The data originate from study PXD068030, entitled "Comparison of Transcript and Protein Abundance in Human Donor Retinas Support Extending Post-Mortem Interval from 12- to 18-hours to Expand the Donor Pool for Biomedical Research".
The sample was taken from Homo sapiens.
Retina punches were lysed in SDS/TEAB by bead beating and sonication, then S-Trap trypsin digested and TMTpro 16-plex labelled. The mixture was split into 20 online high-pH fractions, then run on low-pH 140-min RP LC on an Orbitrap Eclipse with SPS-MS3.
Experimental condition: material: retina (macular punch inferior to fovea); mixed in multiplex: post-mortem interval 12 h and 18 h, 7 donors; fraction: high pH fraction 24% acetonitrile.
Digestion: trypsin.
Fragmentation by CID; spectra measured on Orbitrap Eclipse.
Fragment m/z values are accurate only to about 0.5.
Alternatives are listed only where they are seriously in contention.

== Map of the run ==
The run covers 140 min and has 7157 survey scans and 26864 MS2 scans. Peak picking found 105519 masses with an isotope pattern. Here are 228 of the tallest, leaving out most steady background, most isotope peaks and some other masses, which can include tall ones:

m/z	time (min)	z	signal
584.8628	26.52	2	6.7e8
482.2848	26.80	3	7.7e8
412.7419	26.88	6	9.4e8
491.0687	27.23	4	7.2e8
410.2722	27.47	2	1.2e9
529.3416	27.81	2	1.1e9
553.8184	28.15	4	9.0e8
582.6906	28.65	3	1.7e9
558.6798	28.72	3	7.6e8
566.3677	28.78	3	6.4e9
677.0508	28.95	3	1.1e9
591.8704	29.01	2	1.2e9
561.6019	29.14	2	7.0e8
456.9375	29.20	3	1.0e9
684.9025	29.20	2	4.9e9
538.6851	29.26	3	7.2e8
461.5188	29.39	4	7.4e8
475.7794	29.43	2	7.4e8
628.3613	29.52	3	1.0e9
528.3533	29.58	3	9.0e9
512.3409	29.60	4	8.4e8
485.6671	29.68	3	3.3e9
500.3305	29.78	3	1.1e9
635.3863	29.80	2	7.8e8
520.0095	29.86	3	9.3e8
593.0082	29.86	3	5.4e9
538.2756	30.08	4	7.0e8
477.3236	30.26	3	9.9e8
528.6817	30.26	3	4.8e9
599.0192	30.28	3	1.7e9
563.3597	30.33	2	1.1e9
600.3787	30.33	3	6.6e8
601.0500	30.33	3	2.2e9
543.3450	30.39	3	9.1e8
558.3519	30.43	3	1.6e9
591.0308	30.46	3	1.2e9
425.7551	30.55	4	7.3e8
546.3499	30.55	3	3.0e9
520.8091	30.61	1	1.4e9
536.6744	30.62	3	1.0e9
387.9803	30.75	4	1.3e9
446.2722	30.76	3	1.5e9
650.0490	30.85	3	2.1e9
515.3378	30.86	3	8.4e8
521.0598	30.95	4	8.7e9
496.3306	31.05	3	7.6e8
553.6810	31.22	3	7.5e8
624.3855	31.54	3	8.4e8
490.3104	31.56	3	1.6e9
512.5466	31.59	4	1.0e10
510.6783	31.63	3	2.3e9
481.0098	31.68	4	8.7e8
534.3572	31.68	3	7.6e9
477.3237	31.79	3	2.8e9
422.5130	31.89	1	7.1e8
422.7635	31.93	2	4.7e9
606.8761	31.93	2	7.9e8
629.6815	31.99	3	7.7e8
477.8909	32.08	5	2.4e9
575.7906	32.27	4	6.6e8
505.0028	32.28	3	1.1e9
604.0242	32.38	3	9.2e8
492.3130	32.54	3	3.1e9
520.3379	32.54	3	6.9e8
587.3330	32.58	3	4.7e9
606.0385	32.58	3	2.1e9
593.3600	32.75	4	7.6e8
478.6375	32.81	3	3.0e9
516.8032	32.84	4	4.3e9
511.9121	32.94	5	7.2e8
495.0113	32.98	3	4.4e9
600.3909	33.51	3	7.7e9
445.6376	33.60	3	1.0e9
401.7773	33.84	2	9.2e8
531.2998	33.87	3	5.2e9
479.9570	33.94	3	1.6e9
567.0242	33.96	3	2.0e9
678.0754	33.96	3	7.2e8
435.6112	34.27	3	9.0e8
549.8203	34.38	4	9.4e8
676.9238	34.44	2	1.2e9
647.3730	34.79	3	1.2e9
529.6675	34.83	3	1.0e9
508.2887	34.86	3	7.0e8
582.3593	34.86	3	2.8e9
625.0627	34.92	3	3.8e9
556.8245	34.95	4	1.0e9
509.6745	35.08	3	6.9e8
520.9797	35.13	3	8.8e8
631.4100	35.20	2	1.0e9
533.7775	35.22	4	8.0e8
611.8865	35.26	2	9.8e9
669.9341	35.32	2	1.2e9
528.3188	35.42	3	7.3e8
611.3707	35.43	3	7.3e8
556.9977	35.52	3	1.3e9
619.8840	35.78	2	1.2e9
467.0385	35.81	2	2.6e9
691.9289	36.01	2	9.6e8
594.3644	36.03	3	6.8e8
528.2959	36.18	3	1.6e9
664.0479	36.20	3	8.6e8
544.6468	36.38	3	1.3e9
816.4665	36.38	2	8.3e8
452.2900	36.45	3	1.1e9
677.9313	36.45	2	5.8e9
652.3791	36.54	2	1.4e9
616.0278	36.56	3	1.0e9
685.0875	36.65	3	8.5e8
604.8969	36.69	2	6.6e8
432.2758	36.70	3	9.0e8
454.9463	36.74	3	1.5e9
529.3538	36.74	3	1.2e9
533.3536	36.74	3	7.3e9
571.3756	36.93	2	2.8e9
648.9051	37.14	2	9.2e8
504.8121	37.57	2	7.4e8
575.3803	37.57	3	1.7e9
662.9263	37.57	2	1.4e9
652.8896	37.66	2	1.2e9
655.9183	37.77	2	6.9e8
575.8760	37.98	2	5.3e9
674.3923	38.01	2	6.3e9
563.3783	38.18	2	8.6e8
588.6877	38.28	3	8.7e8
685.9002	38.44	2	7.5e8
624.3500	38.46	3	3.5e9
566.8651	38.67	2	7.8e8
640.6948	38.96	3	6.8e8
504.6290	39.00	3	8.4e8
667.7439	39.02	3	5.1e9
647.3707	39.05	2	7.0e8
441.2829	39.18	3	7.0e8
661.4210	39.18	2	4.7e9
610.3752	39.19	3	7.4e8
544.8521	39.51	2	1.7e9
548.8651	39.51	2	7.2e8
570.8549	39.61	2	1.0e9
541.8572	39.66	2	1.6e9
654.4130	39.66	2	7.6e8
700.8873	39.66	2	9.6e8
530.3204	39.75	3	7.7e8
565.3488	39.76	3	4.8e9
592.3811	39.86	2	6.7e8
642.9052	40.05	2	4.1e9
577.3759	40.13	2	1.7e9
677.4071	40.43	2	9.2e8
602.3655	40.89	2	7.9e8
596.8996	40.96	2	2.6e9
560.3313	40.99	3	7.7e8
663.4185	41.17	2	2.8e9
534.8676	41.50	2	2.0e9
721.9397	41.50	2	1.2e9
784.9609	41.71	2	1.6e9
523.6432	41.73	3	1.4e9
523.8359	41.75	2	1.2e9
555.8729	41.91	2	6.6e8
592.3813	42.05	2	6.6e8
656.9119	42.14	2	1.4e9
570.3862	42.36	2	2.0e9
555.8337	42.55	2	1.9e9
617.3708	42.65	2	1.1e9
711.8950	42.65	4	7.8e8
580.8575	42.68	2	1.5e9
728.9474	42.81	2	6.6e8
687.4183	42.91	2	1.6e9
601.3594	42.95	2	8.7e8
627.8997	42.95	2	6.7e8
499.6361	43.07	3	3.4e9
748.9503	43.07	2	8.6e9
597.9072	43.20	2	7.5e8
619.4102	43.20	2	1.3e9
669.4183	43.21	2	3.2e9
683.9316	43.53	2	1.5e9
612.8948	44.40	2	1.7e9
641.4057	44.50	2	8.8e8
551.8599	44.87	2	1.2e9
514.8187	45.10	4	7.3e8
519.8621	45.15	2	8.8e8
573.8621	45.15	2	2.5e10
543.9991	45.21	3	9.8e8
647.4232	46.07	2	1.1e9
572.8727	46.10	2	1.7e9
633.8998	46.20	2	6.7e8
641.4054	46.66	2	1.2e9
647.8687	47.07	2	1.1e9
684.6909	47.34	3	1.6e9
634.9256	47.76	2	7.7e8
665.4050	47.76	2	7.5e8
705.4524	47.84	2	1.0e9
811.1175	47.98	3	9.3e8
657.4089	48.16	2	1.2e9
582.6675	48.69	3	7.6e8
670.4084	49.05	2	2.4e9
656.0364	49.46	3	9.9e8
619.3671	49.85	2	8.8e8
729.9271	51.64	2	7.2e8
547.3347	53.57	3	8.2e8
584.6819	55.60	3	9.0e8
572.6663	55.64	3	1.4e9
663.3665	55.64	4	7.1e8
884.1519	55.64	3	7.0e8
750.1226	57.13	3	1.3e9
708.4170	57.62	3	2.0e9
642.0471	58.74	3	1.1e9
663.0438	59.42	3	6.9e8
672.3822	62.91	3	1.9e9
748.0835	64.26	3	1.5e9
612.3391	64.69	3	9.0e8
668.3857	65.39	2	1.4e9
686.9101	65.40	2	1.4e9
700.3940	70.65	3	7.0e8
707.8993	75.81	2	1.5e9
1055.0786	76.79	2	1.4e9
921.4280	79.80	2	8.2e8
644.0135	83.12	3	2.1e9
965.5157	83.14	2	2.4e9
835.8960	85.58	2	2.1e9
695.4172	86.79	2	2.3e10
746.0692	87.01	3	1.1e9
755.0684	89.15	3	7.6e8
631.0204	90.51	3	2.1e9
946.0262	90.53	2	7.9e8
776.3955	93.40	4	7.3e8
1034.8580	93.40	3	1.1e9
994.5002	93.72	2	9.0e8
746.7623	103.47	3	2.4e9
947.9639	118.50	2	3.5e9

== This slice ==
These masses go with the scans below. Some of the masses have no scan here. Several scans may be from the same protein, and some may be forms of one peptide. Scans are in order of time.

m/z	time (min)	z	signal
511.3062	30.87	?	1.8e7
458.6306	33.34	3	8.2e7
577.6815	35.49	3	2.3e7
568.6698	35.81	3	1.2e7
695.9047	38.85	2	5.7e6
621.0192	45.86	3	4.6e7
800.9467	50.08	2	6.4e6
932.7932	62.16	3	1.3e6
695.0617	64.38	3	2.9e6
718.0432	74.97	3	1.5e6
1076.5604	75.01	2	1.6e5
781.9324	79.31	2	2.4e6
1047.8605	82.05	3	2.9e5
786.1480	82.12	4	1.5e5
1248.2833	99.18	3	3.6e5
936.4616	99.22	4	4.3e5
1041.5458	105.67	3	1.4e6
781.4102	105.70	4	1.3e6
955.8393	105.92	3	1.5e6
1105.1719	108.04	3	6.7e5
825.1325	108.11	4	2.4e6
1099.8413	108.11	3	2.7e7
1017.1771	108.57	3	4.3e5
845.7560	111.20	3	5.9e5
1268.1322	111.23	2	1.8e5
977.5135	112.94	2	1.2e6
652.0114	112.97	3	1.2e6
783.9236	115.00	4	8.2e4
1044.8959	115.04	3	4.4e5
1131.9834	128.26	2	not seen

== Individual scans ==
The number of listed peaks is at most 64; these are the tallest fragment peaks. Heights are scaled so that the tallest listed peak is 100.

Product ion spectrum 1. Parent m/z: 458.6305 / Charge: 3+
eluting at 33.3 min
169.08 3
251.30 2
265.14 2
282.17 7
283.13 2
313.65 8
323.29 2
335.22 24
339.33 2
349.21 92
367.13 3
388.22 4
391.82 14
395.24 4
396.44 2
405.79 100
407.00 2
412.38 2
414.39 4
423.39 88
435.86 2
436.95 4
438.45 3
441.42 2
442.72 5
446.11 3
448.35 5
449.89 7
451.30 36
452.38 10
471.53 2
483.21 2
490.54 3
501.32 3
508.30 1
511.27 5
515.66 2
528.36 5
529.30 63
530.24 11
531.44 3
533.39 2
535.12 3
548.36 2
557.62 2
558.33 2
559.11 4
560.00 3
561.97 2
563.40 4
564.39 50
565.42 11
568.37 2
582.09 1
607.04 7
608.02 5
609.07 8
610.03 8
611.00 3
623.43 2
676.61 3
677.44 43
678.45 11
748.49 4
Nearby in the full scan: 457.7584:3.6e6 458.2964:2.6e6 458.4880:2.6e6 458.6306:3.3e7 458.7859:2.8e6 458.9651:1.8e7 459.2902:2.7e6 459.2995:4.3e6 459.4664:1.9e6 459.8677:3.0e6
Peak identities: 265.14: b2++ | 349.21: b4++ | 405.79: b5++ | 423.39: y5++ | 451.30: y1 | 452.38: y1 isotope | 501.32: a2 | 511.27: b2-H2O | 529.30: b2 | 530.24: b2 isotope | 564.39: y2 | 565.42: y2 isotope | 677.44: y3 | 678.45: y3 isotope | 748.49: y4
Sequence: (tmtpro)-SHPALLK(tmtpro) 99%

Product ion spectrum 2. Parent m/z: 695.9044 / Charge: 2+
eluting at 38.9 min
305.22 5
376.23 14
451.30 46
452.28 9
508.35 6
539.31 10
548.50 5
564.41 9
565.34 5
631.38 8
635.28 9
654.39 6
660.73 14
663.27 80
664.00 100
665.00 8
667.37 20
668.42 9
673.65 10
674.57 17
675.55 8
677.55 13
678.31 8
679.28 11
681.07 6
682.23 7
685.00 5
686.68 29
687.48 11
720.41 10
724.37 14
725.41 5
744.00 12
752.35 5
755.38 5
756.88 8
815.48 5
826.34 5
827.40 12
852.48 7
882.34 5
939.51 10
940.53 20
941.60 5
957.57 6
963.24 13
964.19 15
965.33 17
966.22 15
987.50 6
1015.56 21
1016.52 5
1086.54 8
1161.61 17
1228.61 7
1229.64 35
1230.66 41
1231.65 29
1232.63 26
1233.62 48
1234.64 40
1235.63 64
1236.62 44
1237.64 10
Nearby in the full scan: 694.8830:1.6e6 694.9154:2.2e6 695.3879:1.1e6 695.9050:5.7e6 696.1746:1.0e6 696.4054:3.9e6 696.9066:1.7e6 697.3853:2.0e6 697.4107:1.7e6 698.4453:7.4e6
Peak identities: 451.30: y1 | 508.35: y2 | 826.34: b4 | 939.51: y6 | 940.53: b6 | 941.60: b6 isotope
Sequence: (tmtpro)-FC(cam)LTGGK(tmtpro) 90%

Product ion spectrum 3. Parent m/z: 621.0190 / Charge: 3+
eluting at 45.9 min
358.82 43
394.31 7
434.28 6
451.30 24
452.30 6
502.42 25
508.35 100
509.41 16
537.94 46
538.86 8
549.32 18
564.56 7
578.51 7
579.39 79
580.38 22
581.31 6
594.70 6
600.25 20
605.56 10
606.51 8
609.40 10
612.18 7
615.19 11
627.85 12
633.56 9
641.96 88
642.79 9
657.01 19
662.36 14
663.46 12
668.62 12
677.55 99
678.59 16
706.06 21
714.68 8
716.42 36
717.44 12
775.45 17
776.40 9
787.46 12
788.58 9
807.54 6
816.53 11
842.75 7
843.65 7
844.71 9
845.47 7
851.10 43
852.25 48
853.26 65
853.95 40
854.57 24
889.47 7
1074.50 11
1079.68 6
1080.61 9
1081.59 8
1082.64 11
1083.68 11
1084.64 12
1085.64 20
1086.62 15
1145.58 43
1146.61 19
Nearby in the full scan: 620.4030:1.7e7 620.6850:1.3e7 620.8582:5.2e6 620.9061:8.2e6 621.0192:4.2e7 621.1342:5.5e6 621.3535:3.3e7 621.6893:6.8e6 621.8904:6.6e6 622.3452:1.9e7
Peak identities: 358.82: y4++ | 394.31: y5++ | 434.28: b1 | 451.30: y1 | 452.30: y1 isotope | 502.42: b6++ | 508.35: y2 | 509.41: y2 isotope | 537.94: b7++ | 549.32: b2 | 579.39: y3 | 580.38: y3 isotope | 600.25: y9++ | 615.19: parent-H2O+++ | 641.96: b9++ | 657.01: y10++ | 662.36: b3 | 677.55: b10++ | 706.06: b11++ | 714.68: y11++ | 716.42: y4 | 717.44: y4 isotope | 775.45: b4 | 776.40: b4 isotope | 787.46: y5 | 889.47: b5 | 1074.50: b7 | 1145.58: b8 | 1146.61: b8 isotope
Sequence: (tmtpro)-EDLLNNAAHAGK(tmtpro) 99%

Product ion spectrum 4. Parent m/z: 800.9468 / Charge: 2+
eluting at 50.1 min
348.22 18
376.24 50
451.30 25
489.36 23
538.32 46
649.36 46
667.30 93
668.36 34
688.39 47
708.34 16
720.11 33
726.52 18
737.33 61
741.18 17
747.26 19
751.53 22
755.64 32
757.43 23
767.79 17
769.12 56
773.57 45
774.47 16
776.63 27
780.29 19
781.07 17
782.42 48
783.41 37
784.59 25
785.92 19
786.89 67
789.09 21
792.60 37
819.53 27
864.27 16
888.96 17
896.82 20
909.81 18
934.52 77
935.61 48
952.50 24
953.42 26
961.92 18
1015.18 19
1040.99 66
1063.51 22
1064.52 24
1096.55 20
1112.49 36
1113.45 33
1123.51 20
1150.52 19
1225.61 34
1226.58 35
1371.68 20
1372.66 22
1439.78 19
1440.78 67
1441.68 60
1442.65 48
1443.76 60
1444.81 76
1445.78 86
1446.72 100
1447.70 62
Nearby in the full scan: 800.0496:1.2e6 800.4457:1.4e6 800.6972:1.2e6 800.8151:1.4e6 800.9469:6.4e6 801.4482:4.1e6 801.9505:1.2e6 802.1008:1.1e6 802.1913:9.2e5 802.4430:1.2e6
Peak identities: 348.22: a1 | 376.24: b1 | 451.30: y1 | 489.36: b2 | 538.32: y2 | 649.36: b3 | 667.30: y3 | 668.36: y3 isotope | 688.39: b4-H2O | 782.42: y4 | 819.53: b5 | 934.52: b6 | 935.61: b6 isotope | 952.50: y6 | 1063.51: b7 | 1112.49: y7 | 1113.45: y7 isotope | 1150.52: b8 | 1225.61: y8
Sequence: (tmtpro)-ALC(cam)GLDESK(tmtpro) 99%

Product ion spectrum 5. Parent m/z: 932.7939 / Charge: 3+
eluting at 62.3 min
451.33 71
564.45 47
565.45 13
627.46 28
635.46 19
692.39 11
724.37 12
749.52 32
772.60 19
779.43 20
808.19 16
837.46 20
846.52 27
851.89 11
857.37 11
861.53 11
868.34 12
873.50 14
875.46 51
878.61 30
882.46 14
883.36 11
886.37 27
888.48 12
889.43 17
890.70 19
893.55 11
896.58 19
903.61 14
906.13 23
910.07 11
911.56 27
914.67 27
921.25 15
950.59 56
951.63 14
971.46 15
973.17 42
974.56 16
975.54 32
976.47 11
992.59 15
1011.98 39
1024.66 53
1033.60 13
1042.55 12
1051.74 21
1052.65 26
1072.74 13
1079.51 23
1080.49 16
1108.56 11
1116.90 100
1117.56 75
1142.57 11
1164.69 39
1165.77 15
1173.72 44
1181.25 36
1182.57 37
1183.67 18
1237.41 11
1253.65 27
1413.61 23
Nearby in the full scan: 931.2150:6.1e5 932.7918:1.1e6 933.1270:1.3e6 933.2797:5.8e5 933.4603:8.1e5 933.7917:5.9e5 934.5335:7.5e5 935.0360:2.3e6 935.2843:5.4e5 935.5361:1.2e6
Peak identities: 451.33: y1 | 564.45: y2 | 565.45: y2 isotope | 635.46: y3 | 692.39: y10++ | 724.37: b4 | 749.52: y4 | 772.60: y11++ | 779.43: b12++ | 808.19: y12++ | 837.46: b5 | 861.53: y5-NH3 | 873.50: y13++ | 878.61: y5 | 950.59: b6 | 951.63: b6 isotope | 974.56: y6-H2O | 975.54: y6-NH3 | 976.47: y6-NH3 isotope | 992.59: y6 | 1024.66: b16++ | 1033.60: b7-H2O | 1051.74: b7 | 1079.51: y7 | 1080.49: y7 isotope | 1116.90: b18++ | 1164.69: b19-H2O++ or b8-H2O | 1173.72: b19++ | 1182.57: b8 | 1183.67: b8 isotope | 1253.65: b9 | 1413.61: b10
Sequence: (tmtpro)-GM(ox)SQLITMAC(cam)GSC(cam)SNENALK(tmtpro) 99%

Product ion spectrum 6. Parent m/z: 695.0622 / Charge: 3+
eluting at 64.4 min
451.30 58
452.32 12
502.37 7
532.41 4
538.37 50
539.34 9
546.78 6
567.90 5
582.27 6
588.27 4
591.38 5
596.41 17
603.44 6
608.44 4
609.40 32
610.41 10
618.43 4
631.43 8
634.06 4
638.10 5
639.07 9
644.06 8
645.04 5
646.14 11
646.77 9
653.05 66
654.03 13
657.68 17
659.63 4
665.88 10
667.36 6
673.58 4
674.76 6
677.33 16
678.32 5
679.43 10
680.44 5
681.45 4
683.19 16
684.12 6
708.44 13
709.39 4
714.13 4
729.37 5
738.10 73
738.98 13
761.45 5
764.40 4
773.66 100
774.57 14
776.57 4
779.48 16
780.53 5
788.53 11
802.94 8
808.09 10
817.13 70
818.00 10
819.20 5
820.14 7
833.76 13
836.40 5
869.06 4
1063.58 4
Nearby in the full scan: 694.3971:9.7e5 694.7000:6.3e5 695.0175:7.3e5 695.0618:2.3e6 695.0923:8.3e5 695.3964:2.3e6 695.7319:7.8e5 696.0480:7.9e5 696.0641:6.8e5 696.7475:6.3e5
Peak identities: 451.30: y1 | 452.32: y1 isotope | 538.37: y2 | 539.34: y2 isotope | 596.41: b9++ | 609.40: y3 | 610.41: y3 isotope | 618.43: b3 | 653.05: b10++ | 679.43: b11-H2O++ | 708.44: y4 | 709.39: y4 isotope | 738.10: b12++ | 761.45: y5-H2O | 773.66: b13++ | 779.48: y5 | 780.53: y5 isotope | 788.53: b5 | 808.09: b14-H2O++ | 817.13: b14++ | 1063.58: b7
Sequence: (tmtpro)-VDVAVN(deam)C(cam)AGIAVASK(tmtpro) 98%

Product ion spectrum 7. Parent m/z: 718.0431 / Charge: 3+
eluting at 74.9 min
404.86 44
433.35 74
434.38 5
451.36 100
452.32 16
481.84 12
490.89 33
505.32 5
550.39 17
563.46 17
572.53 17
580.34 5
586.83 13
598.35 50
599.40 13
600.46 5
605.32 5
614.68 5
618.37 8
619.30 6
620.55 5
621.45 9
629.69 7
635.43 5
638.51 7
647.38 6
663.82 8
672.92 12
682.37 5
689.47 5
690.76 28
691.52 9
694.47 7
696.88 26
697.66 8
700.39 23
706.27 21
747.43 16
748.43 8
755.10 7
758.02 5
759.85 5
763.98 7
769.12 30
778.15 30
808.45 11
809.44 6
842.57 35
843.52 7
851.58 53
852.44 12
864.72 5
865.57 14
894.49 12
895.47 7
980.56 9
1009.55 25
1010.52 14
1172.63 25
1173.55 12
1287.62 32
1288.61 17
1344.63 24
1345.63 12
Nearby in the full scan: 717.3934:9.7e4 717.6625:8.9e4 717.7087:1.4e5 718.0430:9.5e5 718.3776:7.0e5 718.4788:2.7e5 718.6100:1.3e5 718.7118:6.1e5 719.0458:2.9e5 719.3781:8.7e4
Peak identities: 404.86: y4++ | 433.35: y1-H2O or y5++ | 451.36: y1 | 452.32: y1 isotope | 481.84: y6-H2O++ | 490.89: y6++ | 505.32: b6++ | 563.46: y7-H2O++ | 572.53: y7++ | 580.34: y2-H2O | 586.83: b7++ | 598.35: y2 | 599.40: y2 isotope | 618.37: b3 | 629.69: y8++ | 635.43: b8-H2O++ | 663.82: b9-H2O++ | 672.92: b9++ | 747.43: b4 | 748.43: b4 isotope | 769.12: b11-H2O++ | 778.15: b11++ | 808.45: y4 | 809.44: y4 isotope | 842.57: b12-H2O++ | 851.58: b12++ | 865.57: y5 | 894.49: b5 | 895.47: b5 isotope | 980.56: y6 | 1009.55: b6 | 1010.52: b6 isotope | 1172.63: b7 | 1173.55: b7 isotope | 1287.62: b8 | 1288.61: b8 isotope | 1344.63: b9 | 1345.63: b9 isotope
Sequence: (tmtpro)-VDVEFDYDGPLM(ox)K(tmtpro) 99%

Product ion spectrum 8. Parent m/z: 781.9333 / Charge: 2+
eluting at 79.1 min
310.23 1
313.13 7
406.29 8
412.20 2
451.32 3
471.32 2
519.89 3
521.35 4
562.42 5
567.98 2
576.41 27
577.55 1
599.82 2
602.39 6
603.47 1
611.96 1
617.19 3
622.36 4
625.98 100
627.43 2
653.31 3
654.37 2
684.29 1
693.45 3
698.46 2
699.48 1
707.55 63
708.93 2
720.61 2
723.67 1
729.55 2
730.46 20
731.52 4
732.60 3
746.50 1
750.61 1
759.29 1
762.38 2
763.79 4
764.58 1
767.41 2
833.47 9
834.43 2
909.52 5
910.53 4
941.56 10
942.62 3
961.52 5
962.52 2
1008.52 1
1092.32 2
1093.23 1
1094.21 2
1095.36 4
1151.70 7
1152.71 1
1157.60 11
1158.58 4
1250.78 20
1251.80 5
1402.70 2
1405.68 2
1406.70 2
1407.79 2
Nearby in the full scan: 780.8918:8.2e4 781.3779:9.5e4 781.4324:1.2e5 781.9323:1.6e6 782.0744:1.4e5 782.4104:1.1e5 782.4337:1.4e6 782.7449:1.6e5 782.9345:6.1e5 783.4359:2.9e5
Peak identities: 313.13: y2 | 406.29: b1 | 412.20: y3 | 602.39: b3 | 603.47: b3 isotope | 622.36: y5 | 730.46: b4 | 731.52: b4 isotope | 833.47: y7 | 834.43: y7 isotope | 941.56: b6 | 942.62: b6 isotope | 961.52: y8 | 962.52: y8 isotope | 1151.70: b8 | 1152.71: b8 isotope | 1157.60: y10 | 1158.58: y10 isotope | 1250.78: b9 | 1251.80: b9 isotope
Sequence: (tmtpro)-TPVQPNPIVYM 99%

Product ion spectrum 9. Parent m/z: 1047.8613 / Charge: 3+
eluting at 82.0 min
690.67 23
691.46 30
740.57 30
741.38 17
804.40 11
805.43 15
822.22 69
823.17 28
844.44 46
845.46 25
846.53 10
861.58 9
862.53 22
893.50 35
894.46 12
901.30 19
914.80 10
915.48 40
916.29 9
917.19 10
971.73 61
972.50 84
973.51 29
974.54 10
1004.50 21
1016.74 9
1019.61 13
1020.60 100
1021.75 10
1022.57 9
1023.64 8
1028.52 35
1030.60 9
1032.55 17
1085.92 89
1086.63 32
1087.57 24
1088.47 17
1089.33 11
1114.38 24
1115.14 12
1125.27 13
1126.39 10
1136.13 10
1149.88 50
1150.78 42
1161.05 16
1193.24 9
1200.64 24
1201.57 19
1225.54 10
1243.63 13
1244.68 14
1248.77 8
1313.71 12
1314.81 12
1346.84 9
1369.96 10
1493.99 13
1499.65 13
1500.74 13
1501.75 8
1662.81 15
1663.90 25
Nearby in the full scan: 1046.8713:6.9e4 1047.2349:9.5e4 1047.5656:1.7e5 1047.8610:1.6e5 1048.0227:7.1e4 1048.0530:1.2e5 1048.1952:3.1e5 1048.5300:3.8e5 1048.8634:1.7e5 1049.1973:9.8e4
Peak identities: 740.57: b11++ | 804.40: b4-H2O | 822.22: b12++ | 844.44: y7 | 845.46: y7 isotope | 893.50: b5 | 894.46: b5 isotope | 915.48: y8 | 916.29: y8 isotope | 971.73: b14++ | 972.50: y9 | 973.51: y9 isotope | 1028.52: b15++ | 1085.92: b16++ | 1087.57: y10 | 1088.47: y10 isotope | 1114.38: b17++ | 1125.27: y20++ | 1149.88: b18++ | 1200.64: y11 | 1201.57: y11 isotope | 1243.63: b9 | 1313.71: y12 | 1314.81: y12 isotope | 1499.65: y13 | 1500.74: y13 isotope | 1662.81: y14
Sequence: (tmtpro)-C(cam)EVEAPGPVHVYWLLDGAPVQDTER 99%

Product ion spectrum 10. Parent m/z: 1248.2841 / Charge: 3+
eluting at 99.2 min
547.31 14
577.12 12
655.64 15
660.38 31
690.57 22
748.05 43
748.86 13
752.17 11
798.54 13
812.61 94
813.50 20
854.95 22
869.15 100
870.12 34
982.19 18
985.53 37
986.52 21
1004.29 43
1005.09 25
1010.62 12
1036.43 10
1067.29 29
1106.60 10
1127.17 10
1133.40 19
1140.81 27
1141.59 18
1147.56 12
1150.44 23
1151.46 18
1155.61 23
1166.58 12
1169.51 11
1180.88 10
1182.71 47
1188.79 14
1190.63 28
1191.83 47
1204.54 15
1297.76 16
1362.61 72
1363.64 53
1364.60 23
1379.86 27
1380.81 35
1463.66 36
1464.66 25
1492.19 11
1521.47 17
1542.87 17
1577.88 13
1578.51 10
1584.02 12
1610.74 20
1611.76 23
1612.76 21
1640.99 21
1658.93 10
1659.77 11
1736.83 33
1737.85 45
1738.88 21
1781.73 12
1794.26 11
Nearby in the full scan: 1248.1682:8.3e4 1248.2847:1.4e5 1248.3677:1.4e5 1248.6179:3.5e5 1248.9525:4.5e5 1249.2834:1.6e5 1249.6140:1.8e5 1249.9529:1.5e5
Peak identities: 547.31: b2 | 577.12: y4 | 660.38: b3 | 690.57: b10++ | 748.05: b11++ | 812.61: b12++ | 869.15: b13++ | 982.19: b15++ | 985.53: b6 | 986.52: b6 isotope | 1004.29: y17++ | 1010.62: b16++ | 1036.43: y8 | 1067.29: b17++ | 1140.81: b18++ | 1150.44: y9 | 1151.46: y9 isotope | 1182.71: y20++ | 1362.61: y11 | 1363.64: y11 isotope | 1379.86: y24++ | 1463.66: y12 | 1464.66: y12 isotope | 1492.19: b24++ | 1584.02: b26++ | 1610.74: y13 | 1611.76: y13 isotope | 1736.83: b13
Sequence: (tmtpro)-QNIPLDGHEADEIPEGLFTPDNFQALLEC(cam)R 99%

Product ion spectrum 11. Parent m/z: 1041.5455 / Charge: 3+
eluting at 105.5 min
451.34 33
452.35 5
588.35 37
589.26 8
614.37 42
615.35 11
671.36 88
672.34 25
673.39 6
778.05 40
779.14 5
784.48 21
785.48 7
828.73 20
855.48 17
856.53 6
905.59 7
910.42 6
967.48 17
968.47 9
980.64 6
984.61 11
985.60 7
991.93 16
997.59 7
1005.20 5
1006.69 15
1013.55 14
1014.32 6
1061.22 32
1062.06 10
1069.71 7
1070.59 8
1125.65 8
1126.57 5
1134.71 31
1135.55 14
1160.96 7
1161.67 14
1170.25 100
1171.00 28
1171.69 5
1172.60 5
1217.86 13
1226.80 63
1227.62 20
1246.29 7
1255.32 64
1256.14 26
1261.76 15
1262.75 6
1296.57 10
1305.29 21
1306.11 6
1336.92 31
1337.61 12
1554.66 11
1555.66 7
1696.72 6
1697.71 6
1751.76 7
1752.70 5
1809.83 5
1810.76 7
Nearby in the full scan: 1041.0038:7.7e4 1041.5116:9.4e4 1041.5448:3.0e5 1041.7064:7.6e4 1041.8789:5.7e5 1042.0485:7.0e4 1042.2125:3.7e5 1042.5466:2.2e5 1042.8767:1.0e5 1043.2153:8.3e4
Peak identities: 451.34: y1 | 452.35: y1 isotope | 588.35: b3 | 589.26: b3 isotope | 614.37: y2 | 615.35: y2 isotope | 671.36: y3 | 672.34: y3 isotope | 784.48: y4 | 785.48: y4 isotope | 855.48: y5 | 856.53: y5 isotope | 967.48: b7 | 968.47: b7 isotope | 984.61: y6 | 985.60: y6 isotope | 1013.55: b17++ | 1061.22: b18-H2O++ | 1069.71: y17-H2O++ | 1125.65: b19-H2O++ | 1134.71: b19++ | 1160.96: b20-H2O++ | 1170.25: b20++ | 1217.86: b21-H2O++ | 1226.80: b21++ | 1246.29: b22-H2O++ | 1255.32: b22++ | 1296.57: b10 | 1336.92: b23++ | 1696.72: b14 | 1697.71: b14 isotope | 1809.83: b15 | 1810.76: b15 isotope
Sequence: (tmtpro)-GPEPGPQPTMEGDVLDTLEALGYK(tmtpro) 99%

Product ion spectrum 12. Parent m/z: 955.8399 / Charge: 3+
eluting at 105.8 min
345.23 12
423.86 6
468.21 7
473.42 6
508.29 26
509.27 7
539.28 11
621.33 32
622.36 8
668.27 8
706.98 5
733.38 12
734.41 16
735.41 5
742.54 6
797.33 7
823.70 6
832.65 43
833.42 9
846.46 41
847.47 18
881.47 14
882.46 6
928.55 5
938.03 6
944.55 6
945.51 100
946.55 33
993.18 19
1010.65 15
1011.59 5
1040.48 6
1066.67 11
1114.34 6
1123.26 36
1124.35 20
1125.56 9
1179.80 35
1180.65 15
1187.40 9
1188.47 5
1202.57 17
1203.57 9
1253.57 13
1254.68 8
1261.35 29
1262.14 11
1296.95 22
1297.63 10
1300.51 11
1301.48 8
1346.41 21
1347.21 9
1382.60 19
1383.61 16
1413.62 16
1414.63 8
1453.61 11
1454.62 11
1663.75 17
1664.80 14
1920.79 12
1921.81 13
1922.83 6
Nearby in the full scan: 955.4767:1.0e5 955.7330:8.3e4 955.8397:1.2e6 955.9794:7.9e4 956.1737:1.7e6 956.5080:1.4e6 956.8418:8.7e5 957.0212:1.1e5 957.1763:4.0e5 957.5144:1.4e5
Peak identities: 345.23: y3 | 423.86: b5++ | 473.42: b6++ | 508.29: y4 | 509.27: y4 isotope | 621.33: y5 | 622.36: y5 isotope | 706.98: b10++ | 733.38: b4 | 734.41: y6 | 735.41: y6 isotope | 742.54: b11++ | 832.65: y14++ | 846.46: b5 | 847.47: b5 isotope | 881.47: y7 | 882.46: y7 isotope | 928.55: b14++ | 945.51: b6 | 946.55: b6 isotope | 993.18: b15++ | 1010.65: y17++ or y8 | 1066.67: b16++ | 1123.26: b17++ | 1179.80: b18++ | 1202.57: b8 | 1203.57: b8 isotope | 1253.57: y10 | 1254.68: y10 isotope | 1261.35: b19++ | 1296.95: b20++ | 1346.41: b21++ | 1382.60: y11 | 1383.61: y11 isotope | 1453.61: y12 | 1454.62: y12 isotope | 1663.75: y14 | 1664.80: y14 isotope | 1920.79: y16 | 1921.81: y16 isotope
Sequence: (tmtpro)-LEGELVPC(cam)PLAEENEFILYAVR 99%

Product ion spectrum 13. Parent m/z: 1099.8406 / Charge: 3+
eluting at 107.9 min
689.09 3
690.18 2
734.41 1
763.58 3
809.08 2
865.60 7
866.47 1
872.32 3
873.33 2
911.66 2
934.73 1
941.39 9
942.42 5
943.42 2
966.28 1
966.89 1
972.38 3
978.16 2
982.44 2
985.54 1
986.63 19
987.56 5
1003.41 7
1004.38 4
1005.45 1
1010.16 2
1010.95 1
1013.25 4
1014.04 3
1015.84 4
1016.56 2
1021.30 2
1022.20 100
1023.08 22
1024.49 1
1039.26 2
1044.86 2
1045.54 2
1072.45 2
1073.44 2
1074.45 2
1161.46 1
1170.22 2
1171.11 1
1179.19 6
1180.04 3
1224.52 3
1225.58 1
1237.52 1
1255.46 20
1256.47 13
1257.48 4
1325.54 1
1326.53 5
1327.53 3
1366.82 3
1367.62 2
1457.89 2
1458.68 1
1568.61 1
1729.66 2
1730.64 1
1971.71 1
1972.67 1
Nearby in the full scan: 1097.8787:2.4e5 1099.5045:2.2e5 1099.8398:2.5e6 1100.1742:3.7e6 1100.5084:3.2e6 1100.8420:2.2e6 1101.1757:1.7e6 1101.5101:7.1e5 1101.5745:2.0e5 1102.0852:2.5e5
Peak identities: 941.39: y8 | 942.42: y8 isotope | 986.63: b14++ | 1022.20: b15++ | 1170.22: b18-H2O++ | 1179.19: b18++ | 1224.52: b8 | 1225.58: b8 isotope | 1255.46: y11 | 1256.47: y11 isotope | 1326.53: y12 | 1327.53: y12 isotope | 1366.82: b21++
Sequence: (tmtpro)-GFSQEELETC(cam)MINQAPGC(cam)PDYSILSF 90%

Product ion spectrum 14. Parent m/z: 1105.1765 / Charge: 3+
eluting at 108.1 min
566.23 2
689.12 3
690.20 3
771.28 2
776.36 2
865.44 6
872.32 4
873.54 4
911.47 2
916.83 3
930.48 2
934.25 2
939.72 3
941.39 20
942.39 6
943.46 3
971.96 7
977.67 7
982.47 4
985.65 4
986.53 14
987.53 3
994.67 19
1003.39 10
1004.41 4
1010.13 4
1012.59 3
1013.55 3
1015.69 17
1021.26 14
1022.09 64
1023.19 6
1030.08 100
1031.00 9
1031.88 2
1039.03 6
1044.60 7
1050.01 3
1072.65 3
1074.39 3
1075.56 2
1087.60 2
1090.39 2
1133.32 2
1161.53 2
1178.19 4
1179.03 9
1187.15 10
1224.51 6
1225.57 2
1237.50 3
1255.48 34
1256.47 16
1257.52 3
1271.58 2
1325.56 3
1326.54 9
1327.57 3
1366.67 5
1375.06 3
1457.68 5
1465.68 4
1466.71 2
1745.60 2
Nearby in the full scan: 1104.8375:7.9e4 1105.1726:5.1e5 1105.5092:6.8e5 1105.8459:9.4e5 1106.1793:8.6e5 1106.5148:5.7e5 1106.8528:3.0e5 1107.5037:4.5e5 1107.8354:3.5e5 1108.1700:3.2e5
Relative to scan 13, the neutral mass is about 16.01 Da heavier. The peaks in common include scan 13's b8, y8, y11 and y12. Shifted by that mass, divided by the ion's charge: that scan's b14++ to 994.67, b15++ to 1030.08, b18++ to 1187.15.
Peak identities: 566.23: y5 | 930.48: b13++ | 941.39: y8 | 942.39: y8 isotope | 982.47: b6 | 994.67: b14++ | 1030.08: b15++ | 1187.15: b18++ | 1224.51: b8 | 1225.57: b8 isotope | 1237.50: y11-H2O | 1255.48: y11 | 1256.47: y11 isotope | 1325.56: b9 | 1326.54: y12 | 1327.57: y12 isotope | 1745.60: b12
Sequence: (tmtpro)-GFSQEELETC(cam)M(ox)INQAPGC(cam)PDYSILSF 75%; (tmtpro)-GFSQEELETC(cam)MINQAP(ox)GC(cam)PDYSILSF 15%
The doubt is over which residue is modified.

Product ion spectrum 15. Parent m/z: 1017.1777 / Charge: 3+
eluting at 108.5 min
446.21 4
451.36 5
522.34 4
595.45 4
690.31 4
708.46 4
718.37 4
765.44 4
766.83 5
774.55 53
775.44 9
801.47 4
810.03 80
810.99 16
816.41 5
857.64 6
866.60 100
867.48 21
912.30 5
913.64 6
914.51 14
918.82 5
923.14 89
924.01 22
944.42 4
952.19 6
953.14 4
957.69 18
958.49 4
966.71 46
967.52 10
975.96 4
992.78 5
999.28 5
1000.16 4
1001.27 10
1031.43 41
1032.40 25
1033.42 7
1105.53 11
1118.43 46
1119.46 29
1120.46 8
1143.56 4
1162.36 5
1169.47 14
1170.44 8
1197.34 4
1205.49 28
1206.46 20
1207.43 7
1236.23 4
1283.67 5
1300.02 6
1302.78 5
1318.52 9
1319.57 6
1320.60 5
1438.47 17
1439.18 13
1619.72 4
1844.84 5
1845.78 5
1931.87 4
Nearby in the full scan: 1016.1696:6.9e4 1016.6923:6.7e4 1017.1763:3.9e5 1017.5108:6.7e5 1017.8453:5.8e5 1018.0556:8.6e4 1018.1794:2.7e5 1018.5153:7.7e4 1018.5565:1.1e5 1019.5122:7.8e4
Peak identities: 446.21: y4 | 690.31: y6 | 718.37: b4 | 774.55: b11++ | 810.03: b12++ | 816.41: b5-NH3 | 866.60: b13++ | 923.14: b14++ | 957.69: b15-H2O++ | 966.71: b15++ | 1001.27: b16-H2O++ | 1031.43: y9 | 1032.40: y9 isotope | 1118.43: y10 | 1119.46: y10 isotope | 1205.49: y11 | 1206.46: y11 isotope | 1318.52: y12 | 1319.57: y12 isotope | 1438.47: b24++ | 1844.84: b14 | 1845.78: b14 isotope | 1931.87: b15
Sequence: (tmtpro)-ENGLDDQLMNLALLSSPEDMIEAAR 90%

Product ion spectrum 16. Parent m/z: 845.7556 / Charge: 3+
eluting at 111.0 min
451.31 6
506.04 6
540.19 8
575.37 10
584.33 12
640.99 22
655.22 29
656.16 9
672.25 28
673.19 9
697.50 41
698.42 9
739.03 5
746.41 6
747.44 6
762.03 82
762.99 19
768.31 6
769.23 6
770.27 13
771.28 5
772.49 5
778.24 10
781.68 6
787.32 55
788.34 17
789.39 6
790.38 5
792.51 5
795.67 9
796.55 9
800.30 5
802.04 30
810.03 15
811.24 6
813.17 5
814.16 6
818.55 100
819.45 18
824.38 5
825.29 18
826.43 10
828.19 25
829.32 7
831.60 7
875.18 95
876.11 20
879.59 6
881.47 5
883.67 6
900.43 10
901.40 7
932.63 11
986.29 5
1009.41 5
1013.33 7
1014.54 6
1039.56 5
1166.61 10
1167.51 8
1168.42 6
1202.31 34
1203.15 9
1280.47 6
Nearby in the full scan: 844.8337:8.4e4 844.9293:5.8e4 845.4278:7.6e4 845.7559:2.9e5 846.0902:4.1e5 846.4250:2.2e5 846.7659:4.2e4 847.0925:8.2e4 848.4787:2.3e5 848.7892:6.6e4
Peak identities: 575.37: y5 | 584.33: b9++ | 640.99: b10++ | 655.22: y6-NH3 | 656.16: y6-NH3 isotope | 672.25: y6 | 673.19: y6 isotope | 697.50: b11++ | 762.03: b12++ | 769.23: y7-H2O | 770.27: y7-NH3 | 771.28: y7-NH3 isotope | 787.32: y7 | 788.34: y7 isotope | 818.55: b13++ | 825.29: b5 | 826.43: b5 isotope | 875.18: b14++ | 900.43: y8 | 901.40: y8 isotope | 932.63: b15++ | 1009.41: b7 | 1166.61: b19++ | 1202.31: b20++
Sequence: (tmtpro)-GYQGDPSSALLELLDPEQNAN 90%

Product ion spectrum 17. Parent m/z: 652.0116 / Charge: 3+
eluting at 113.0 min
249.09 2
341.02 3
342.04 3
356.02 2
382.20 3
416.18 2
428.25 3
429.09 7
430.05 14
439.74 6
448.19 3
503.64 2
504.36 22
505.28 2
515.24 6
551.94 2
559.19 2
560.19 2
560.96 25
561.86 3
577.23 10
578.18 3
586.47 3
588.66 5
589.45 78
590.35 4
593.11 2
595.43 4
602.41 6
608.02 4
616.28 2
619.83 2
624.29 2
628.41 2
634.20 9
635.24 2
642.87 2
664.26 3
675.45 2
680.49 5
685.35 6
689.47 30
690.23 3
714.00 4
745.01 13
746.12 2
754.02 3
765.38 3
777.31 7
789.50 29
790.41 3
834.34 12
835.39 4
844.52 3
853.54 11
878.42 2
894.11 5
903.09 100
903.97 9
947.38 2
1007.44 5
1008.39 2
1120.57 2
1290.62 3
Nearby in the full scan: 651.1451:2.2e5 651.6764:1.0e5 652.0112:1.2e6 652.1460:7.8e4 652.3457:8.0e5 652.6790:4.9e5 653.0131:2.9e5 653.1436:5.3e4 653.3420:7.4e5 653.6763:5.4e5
Peak identities: 249.09: y2 | 430.05: y4-H2O | 448.19: y4 | 504.36: b6++ | 505.28: b2 | 551.94: b7-H2O++ | 560.96: b7++ | 577.23: y5 | 578.18: y5 isotope | 589.45: b8++ | 634.20: b3 | 635.24: b3 isotope | 664.26: y6 | 680.49: b10-H2O++ | 689.47: b10++ | 745.01: b11-H2O++ | 754.02: b11++ | 765.38: b4 | 777.31: y7 | 789.50: b12++ | 834.34: y8 | 835.39: y8 isotope | 844.52: b13-H2O++ | 853.54: b13++ | 878.42: b5 | 894.11: b14-H2O++ | 903.09: b14++ | 947.38: y9 | 1007.44: b6 | 1008.39: b6 isotope | 1120.57: b7 | 1290.62: b9
Sequence: (tmtpro)-SLEMLELGLSEAQVM 90%

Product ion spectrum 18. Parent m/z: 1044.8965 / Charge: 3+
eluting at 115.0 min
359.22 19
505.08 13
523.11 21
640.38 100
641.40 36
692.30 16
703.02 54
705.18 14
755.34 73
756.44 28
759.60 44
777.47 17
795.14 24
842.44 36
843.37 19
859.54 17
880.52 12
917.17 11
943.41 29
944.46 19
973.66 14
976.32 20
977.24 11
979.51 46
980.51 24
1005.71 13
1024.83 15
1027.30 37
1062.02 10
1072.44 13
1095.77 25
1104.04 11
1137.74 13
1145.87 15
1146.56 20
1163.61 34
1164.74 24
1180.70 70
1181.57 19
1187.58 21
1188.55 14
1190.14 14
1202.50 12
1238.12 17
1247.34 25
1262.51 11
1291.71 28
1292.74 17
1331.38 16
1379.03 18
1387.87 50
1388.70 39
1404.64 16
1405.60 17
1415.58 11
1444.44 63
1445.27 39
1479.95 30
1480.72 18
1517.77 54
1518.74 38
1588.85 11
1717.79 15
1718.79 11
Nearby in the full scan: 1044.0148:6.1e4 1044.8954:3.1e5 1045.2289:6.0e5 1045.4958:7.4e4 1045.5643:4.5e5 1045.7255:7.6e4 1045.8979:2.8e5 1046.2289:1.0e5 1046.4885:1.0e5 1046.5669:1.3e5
Peak identities: 359.22: y3 | 640.38: y6 | 641.40: y6 isotope | 703.02: b10++ | 755.34: y7 | 756.44: y7 isotope | 759.60: b11++ | 842.44: y8 | 843.37: y8 isotope | 859.54: b13++ | 880.52: b5 | 917.17: b14++ | 943.41: y9 | 944.46: y9 isotope | 973.66: b15++ | 979.51: b6 | 980.51: b6 isotope | 1072.44: y10 | 1095.77: b17++ | 1146.56: b8-NH3 or b18++ | 1163.61: b8 | 1164.74: b8 isotope | 1180.70: b19-H2O++ | 1187.58: y11 | 1188.55: y11 isotope | 1238.12: b20-H2O++ | 1247.34: b20++ | 1291.71: b9 | 1292.74: b9 isotope | 1331.38: b22++ | 1387.87: b23++ | 1404.64: b10 | 1405.60: b10 isotope | 1415.58: y13 | 1444.44: b24++ | 1479.95: b25++ | 1517.77: b11 | 1518.74: b11 isotope | 1588.85: b12 | 1717.79: b13 | 1718.79: b13 isotope
Sequence: (tmtpro)-ATQQFVALQLIAEDLDETSDPALLAR 99%

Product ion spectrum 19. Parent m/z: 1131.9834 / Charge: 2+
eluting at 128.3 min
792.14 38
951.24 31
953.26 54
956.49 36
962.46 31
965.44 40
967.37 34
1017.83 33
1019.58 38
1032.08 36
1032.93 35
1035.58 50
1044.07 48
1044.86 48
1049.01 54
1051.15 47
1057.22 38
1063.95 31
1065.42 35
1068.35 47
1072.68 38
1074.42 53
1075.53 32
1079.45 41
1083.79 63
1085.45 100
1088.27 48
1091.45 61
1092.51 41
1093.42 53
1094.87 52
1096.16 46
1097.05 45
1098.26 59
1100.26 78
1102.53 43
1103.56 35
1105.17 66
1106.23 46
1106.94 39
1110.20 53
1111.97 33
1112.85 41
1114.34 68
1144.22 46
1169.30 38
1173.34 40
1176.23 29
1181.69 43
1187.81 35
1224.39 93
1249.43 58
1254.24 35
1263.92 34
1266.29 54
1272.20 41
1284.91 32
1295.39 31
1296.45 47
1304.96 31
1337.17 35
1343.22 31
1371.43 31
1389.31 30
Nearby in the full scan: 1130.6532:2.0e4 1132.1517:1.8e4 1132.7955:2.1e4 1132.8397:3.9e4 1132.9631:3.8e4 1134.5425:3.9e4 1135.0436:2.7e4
Peak identities: nothing assigned
Sequence: unassigned

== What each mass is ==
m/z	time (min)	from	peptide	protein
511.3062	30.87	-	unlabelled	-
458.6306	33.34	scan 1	(tmtpro)-SHPALLK(tmtpro)	ABAT
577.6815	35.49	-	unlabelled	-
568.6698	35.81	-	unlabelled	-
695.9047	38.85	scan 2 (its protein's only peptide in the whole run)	(tmtpro)-FC(cam)LTGGK(tmtpro)	NT5C1B (rests on one peptide)
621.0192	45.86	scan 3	(tmtpro)-EDLLNNAAHAGK(tmtpro)	ABAT
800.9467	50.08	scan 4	(tmtpro)-ALC(cam)GLDESK(tmtpro)	LONP1
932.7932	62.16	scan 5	(tmtpro)-GM(ox)SQLITMAC(cam)GSC(cam)SNENALK(tmtpro)	ABAT
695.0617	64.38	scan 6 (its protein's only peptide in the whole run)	(tmtpro)-VDVAVN(deam)C(cam)AGIAVASK(tmtpro)	HSD17B10 (rests on one peptide)
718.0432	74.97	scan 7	(tmtpro)-VDVEFDYDGPLM(ox)K(tmtpro)	ABAT
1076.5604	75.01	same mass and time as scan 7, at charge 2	(tmtpro)-VDVEFDYDGPLM(ox)K(tmtpro)	ABAT
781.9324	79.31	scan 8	(tmtpro)-TPVQPNPIVYM	NDUFB10
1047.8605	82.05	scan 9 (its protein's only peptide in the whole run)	(tmtpro)-C(cam)EVEAPGPVHVYWLLDGAPVQDTER	PTK7 (rests on one peptide)
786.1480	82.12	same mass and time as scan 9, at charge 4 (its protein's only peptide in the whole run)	(tmtpro)-C(cam)EVEAPGPVHVYWLLDGAPVQDTER	PTK7 (rests on one peptide)
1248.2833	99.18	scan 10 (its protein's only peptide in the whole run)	(tmtpro)-QNIPLDGHEADEIPEGLFTPDNFQALLEC(cam)R	THAP12 (rests on one peptide)
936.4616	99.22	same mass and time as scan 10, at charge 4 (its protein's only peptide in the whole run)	(tmtpro)-QNIPLDGHEADEIPEGLFTPDNFQALLEC(cam)R	THAP12 (rests on one peptide)
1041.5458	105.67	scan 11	(tmtpro)-GPEPGPQPTMEGDVLDTLEALGYK(tmtpro)	FAM98B
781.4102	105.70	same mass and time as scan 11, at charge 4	(tmtpro)-GPEPGPQPTMEGDVLDTLEALGYK(tmtpro)	FAM98B
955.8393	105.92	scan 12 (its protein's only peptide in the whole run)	(tmtpro)-LEGELVPC(cam)PLAEENEFILYAVR	SORL1 (rests on one peptide)
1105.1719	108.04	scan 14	(tmtpro)-GFSQEELETC(cam)M(ox)INQAPGC(cam)PDYSILSF (site uncertain)	ABAT
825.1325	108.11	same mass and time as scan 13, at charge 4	(tmtpro)-GFSQEELETC(cam)MINQAPGC(cam)PDYSILSF	ABAT
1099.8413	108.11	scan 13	(tmtpro)-GFSQEELETC(cam)MINQAPGC(cam)PDYSILSF	ABAT
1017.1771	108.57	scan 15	(tmtpro)-ENGLDDQLMNLALLSSPEDMIEAAR	IFT140
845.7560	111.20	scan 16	(tmtpro)-GYQGDPSSALLELLDPEQNAN	LONP1
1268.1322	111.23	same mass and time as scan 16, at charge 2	(tmtpro)-GYQGDPSSALLELLDPEQNAN	LONP1
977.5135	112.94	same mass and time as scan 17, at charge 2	(tmtpro)-SLEMLELGLSEAQVM	KLC1
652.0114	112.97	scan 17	(tmtpro)-SLEMLELGLSEAQVM	KLC1
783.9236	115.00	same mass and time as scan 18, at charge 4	(tmtpro)-ATQQFVALQLIAEDLDETSDPALLAR	IFT140
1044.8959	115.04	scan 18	(tmtpro)-ATQQFVALQLIAEDLDETSDPALLAR	IFT140
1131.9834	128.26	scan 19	unlabelled	-

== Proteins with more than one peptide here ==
- Scans 1, 3, 5, 7, 13 and 14: 5 peptides of 4-aminobutyrate aminotransferase, mitochondrial (ABAT, P80404). These scans cover residues 35-47, 108-114, 154-173, 188-213 and 402-413 of its 500 residues.
- Scans 4 and 16: 2 peptides of Lon protease homolog, mitochondrial (LONP1, P36776). These scans cover residues 598-618 and 680-688 of its 959 residues.
- Scans 15 and 18: 2 peptides of Intraflagellar transport protein 140 homolog (IFT140, Q96RY7). These scans cover residues 1048-1072 and 1103-1128 of its 1462 residues.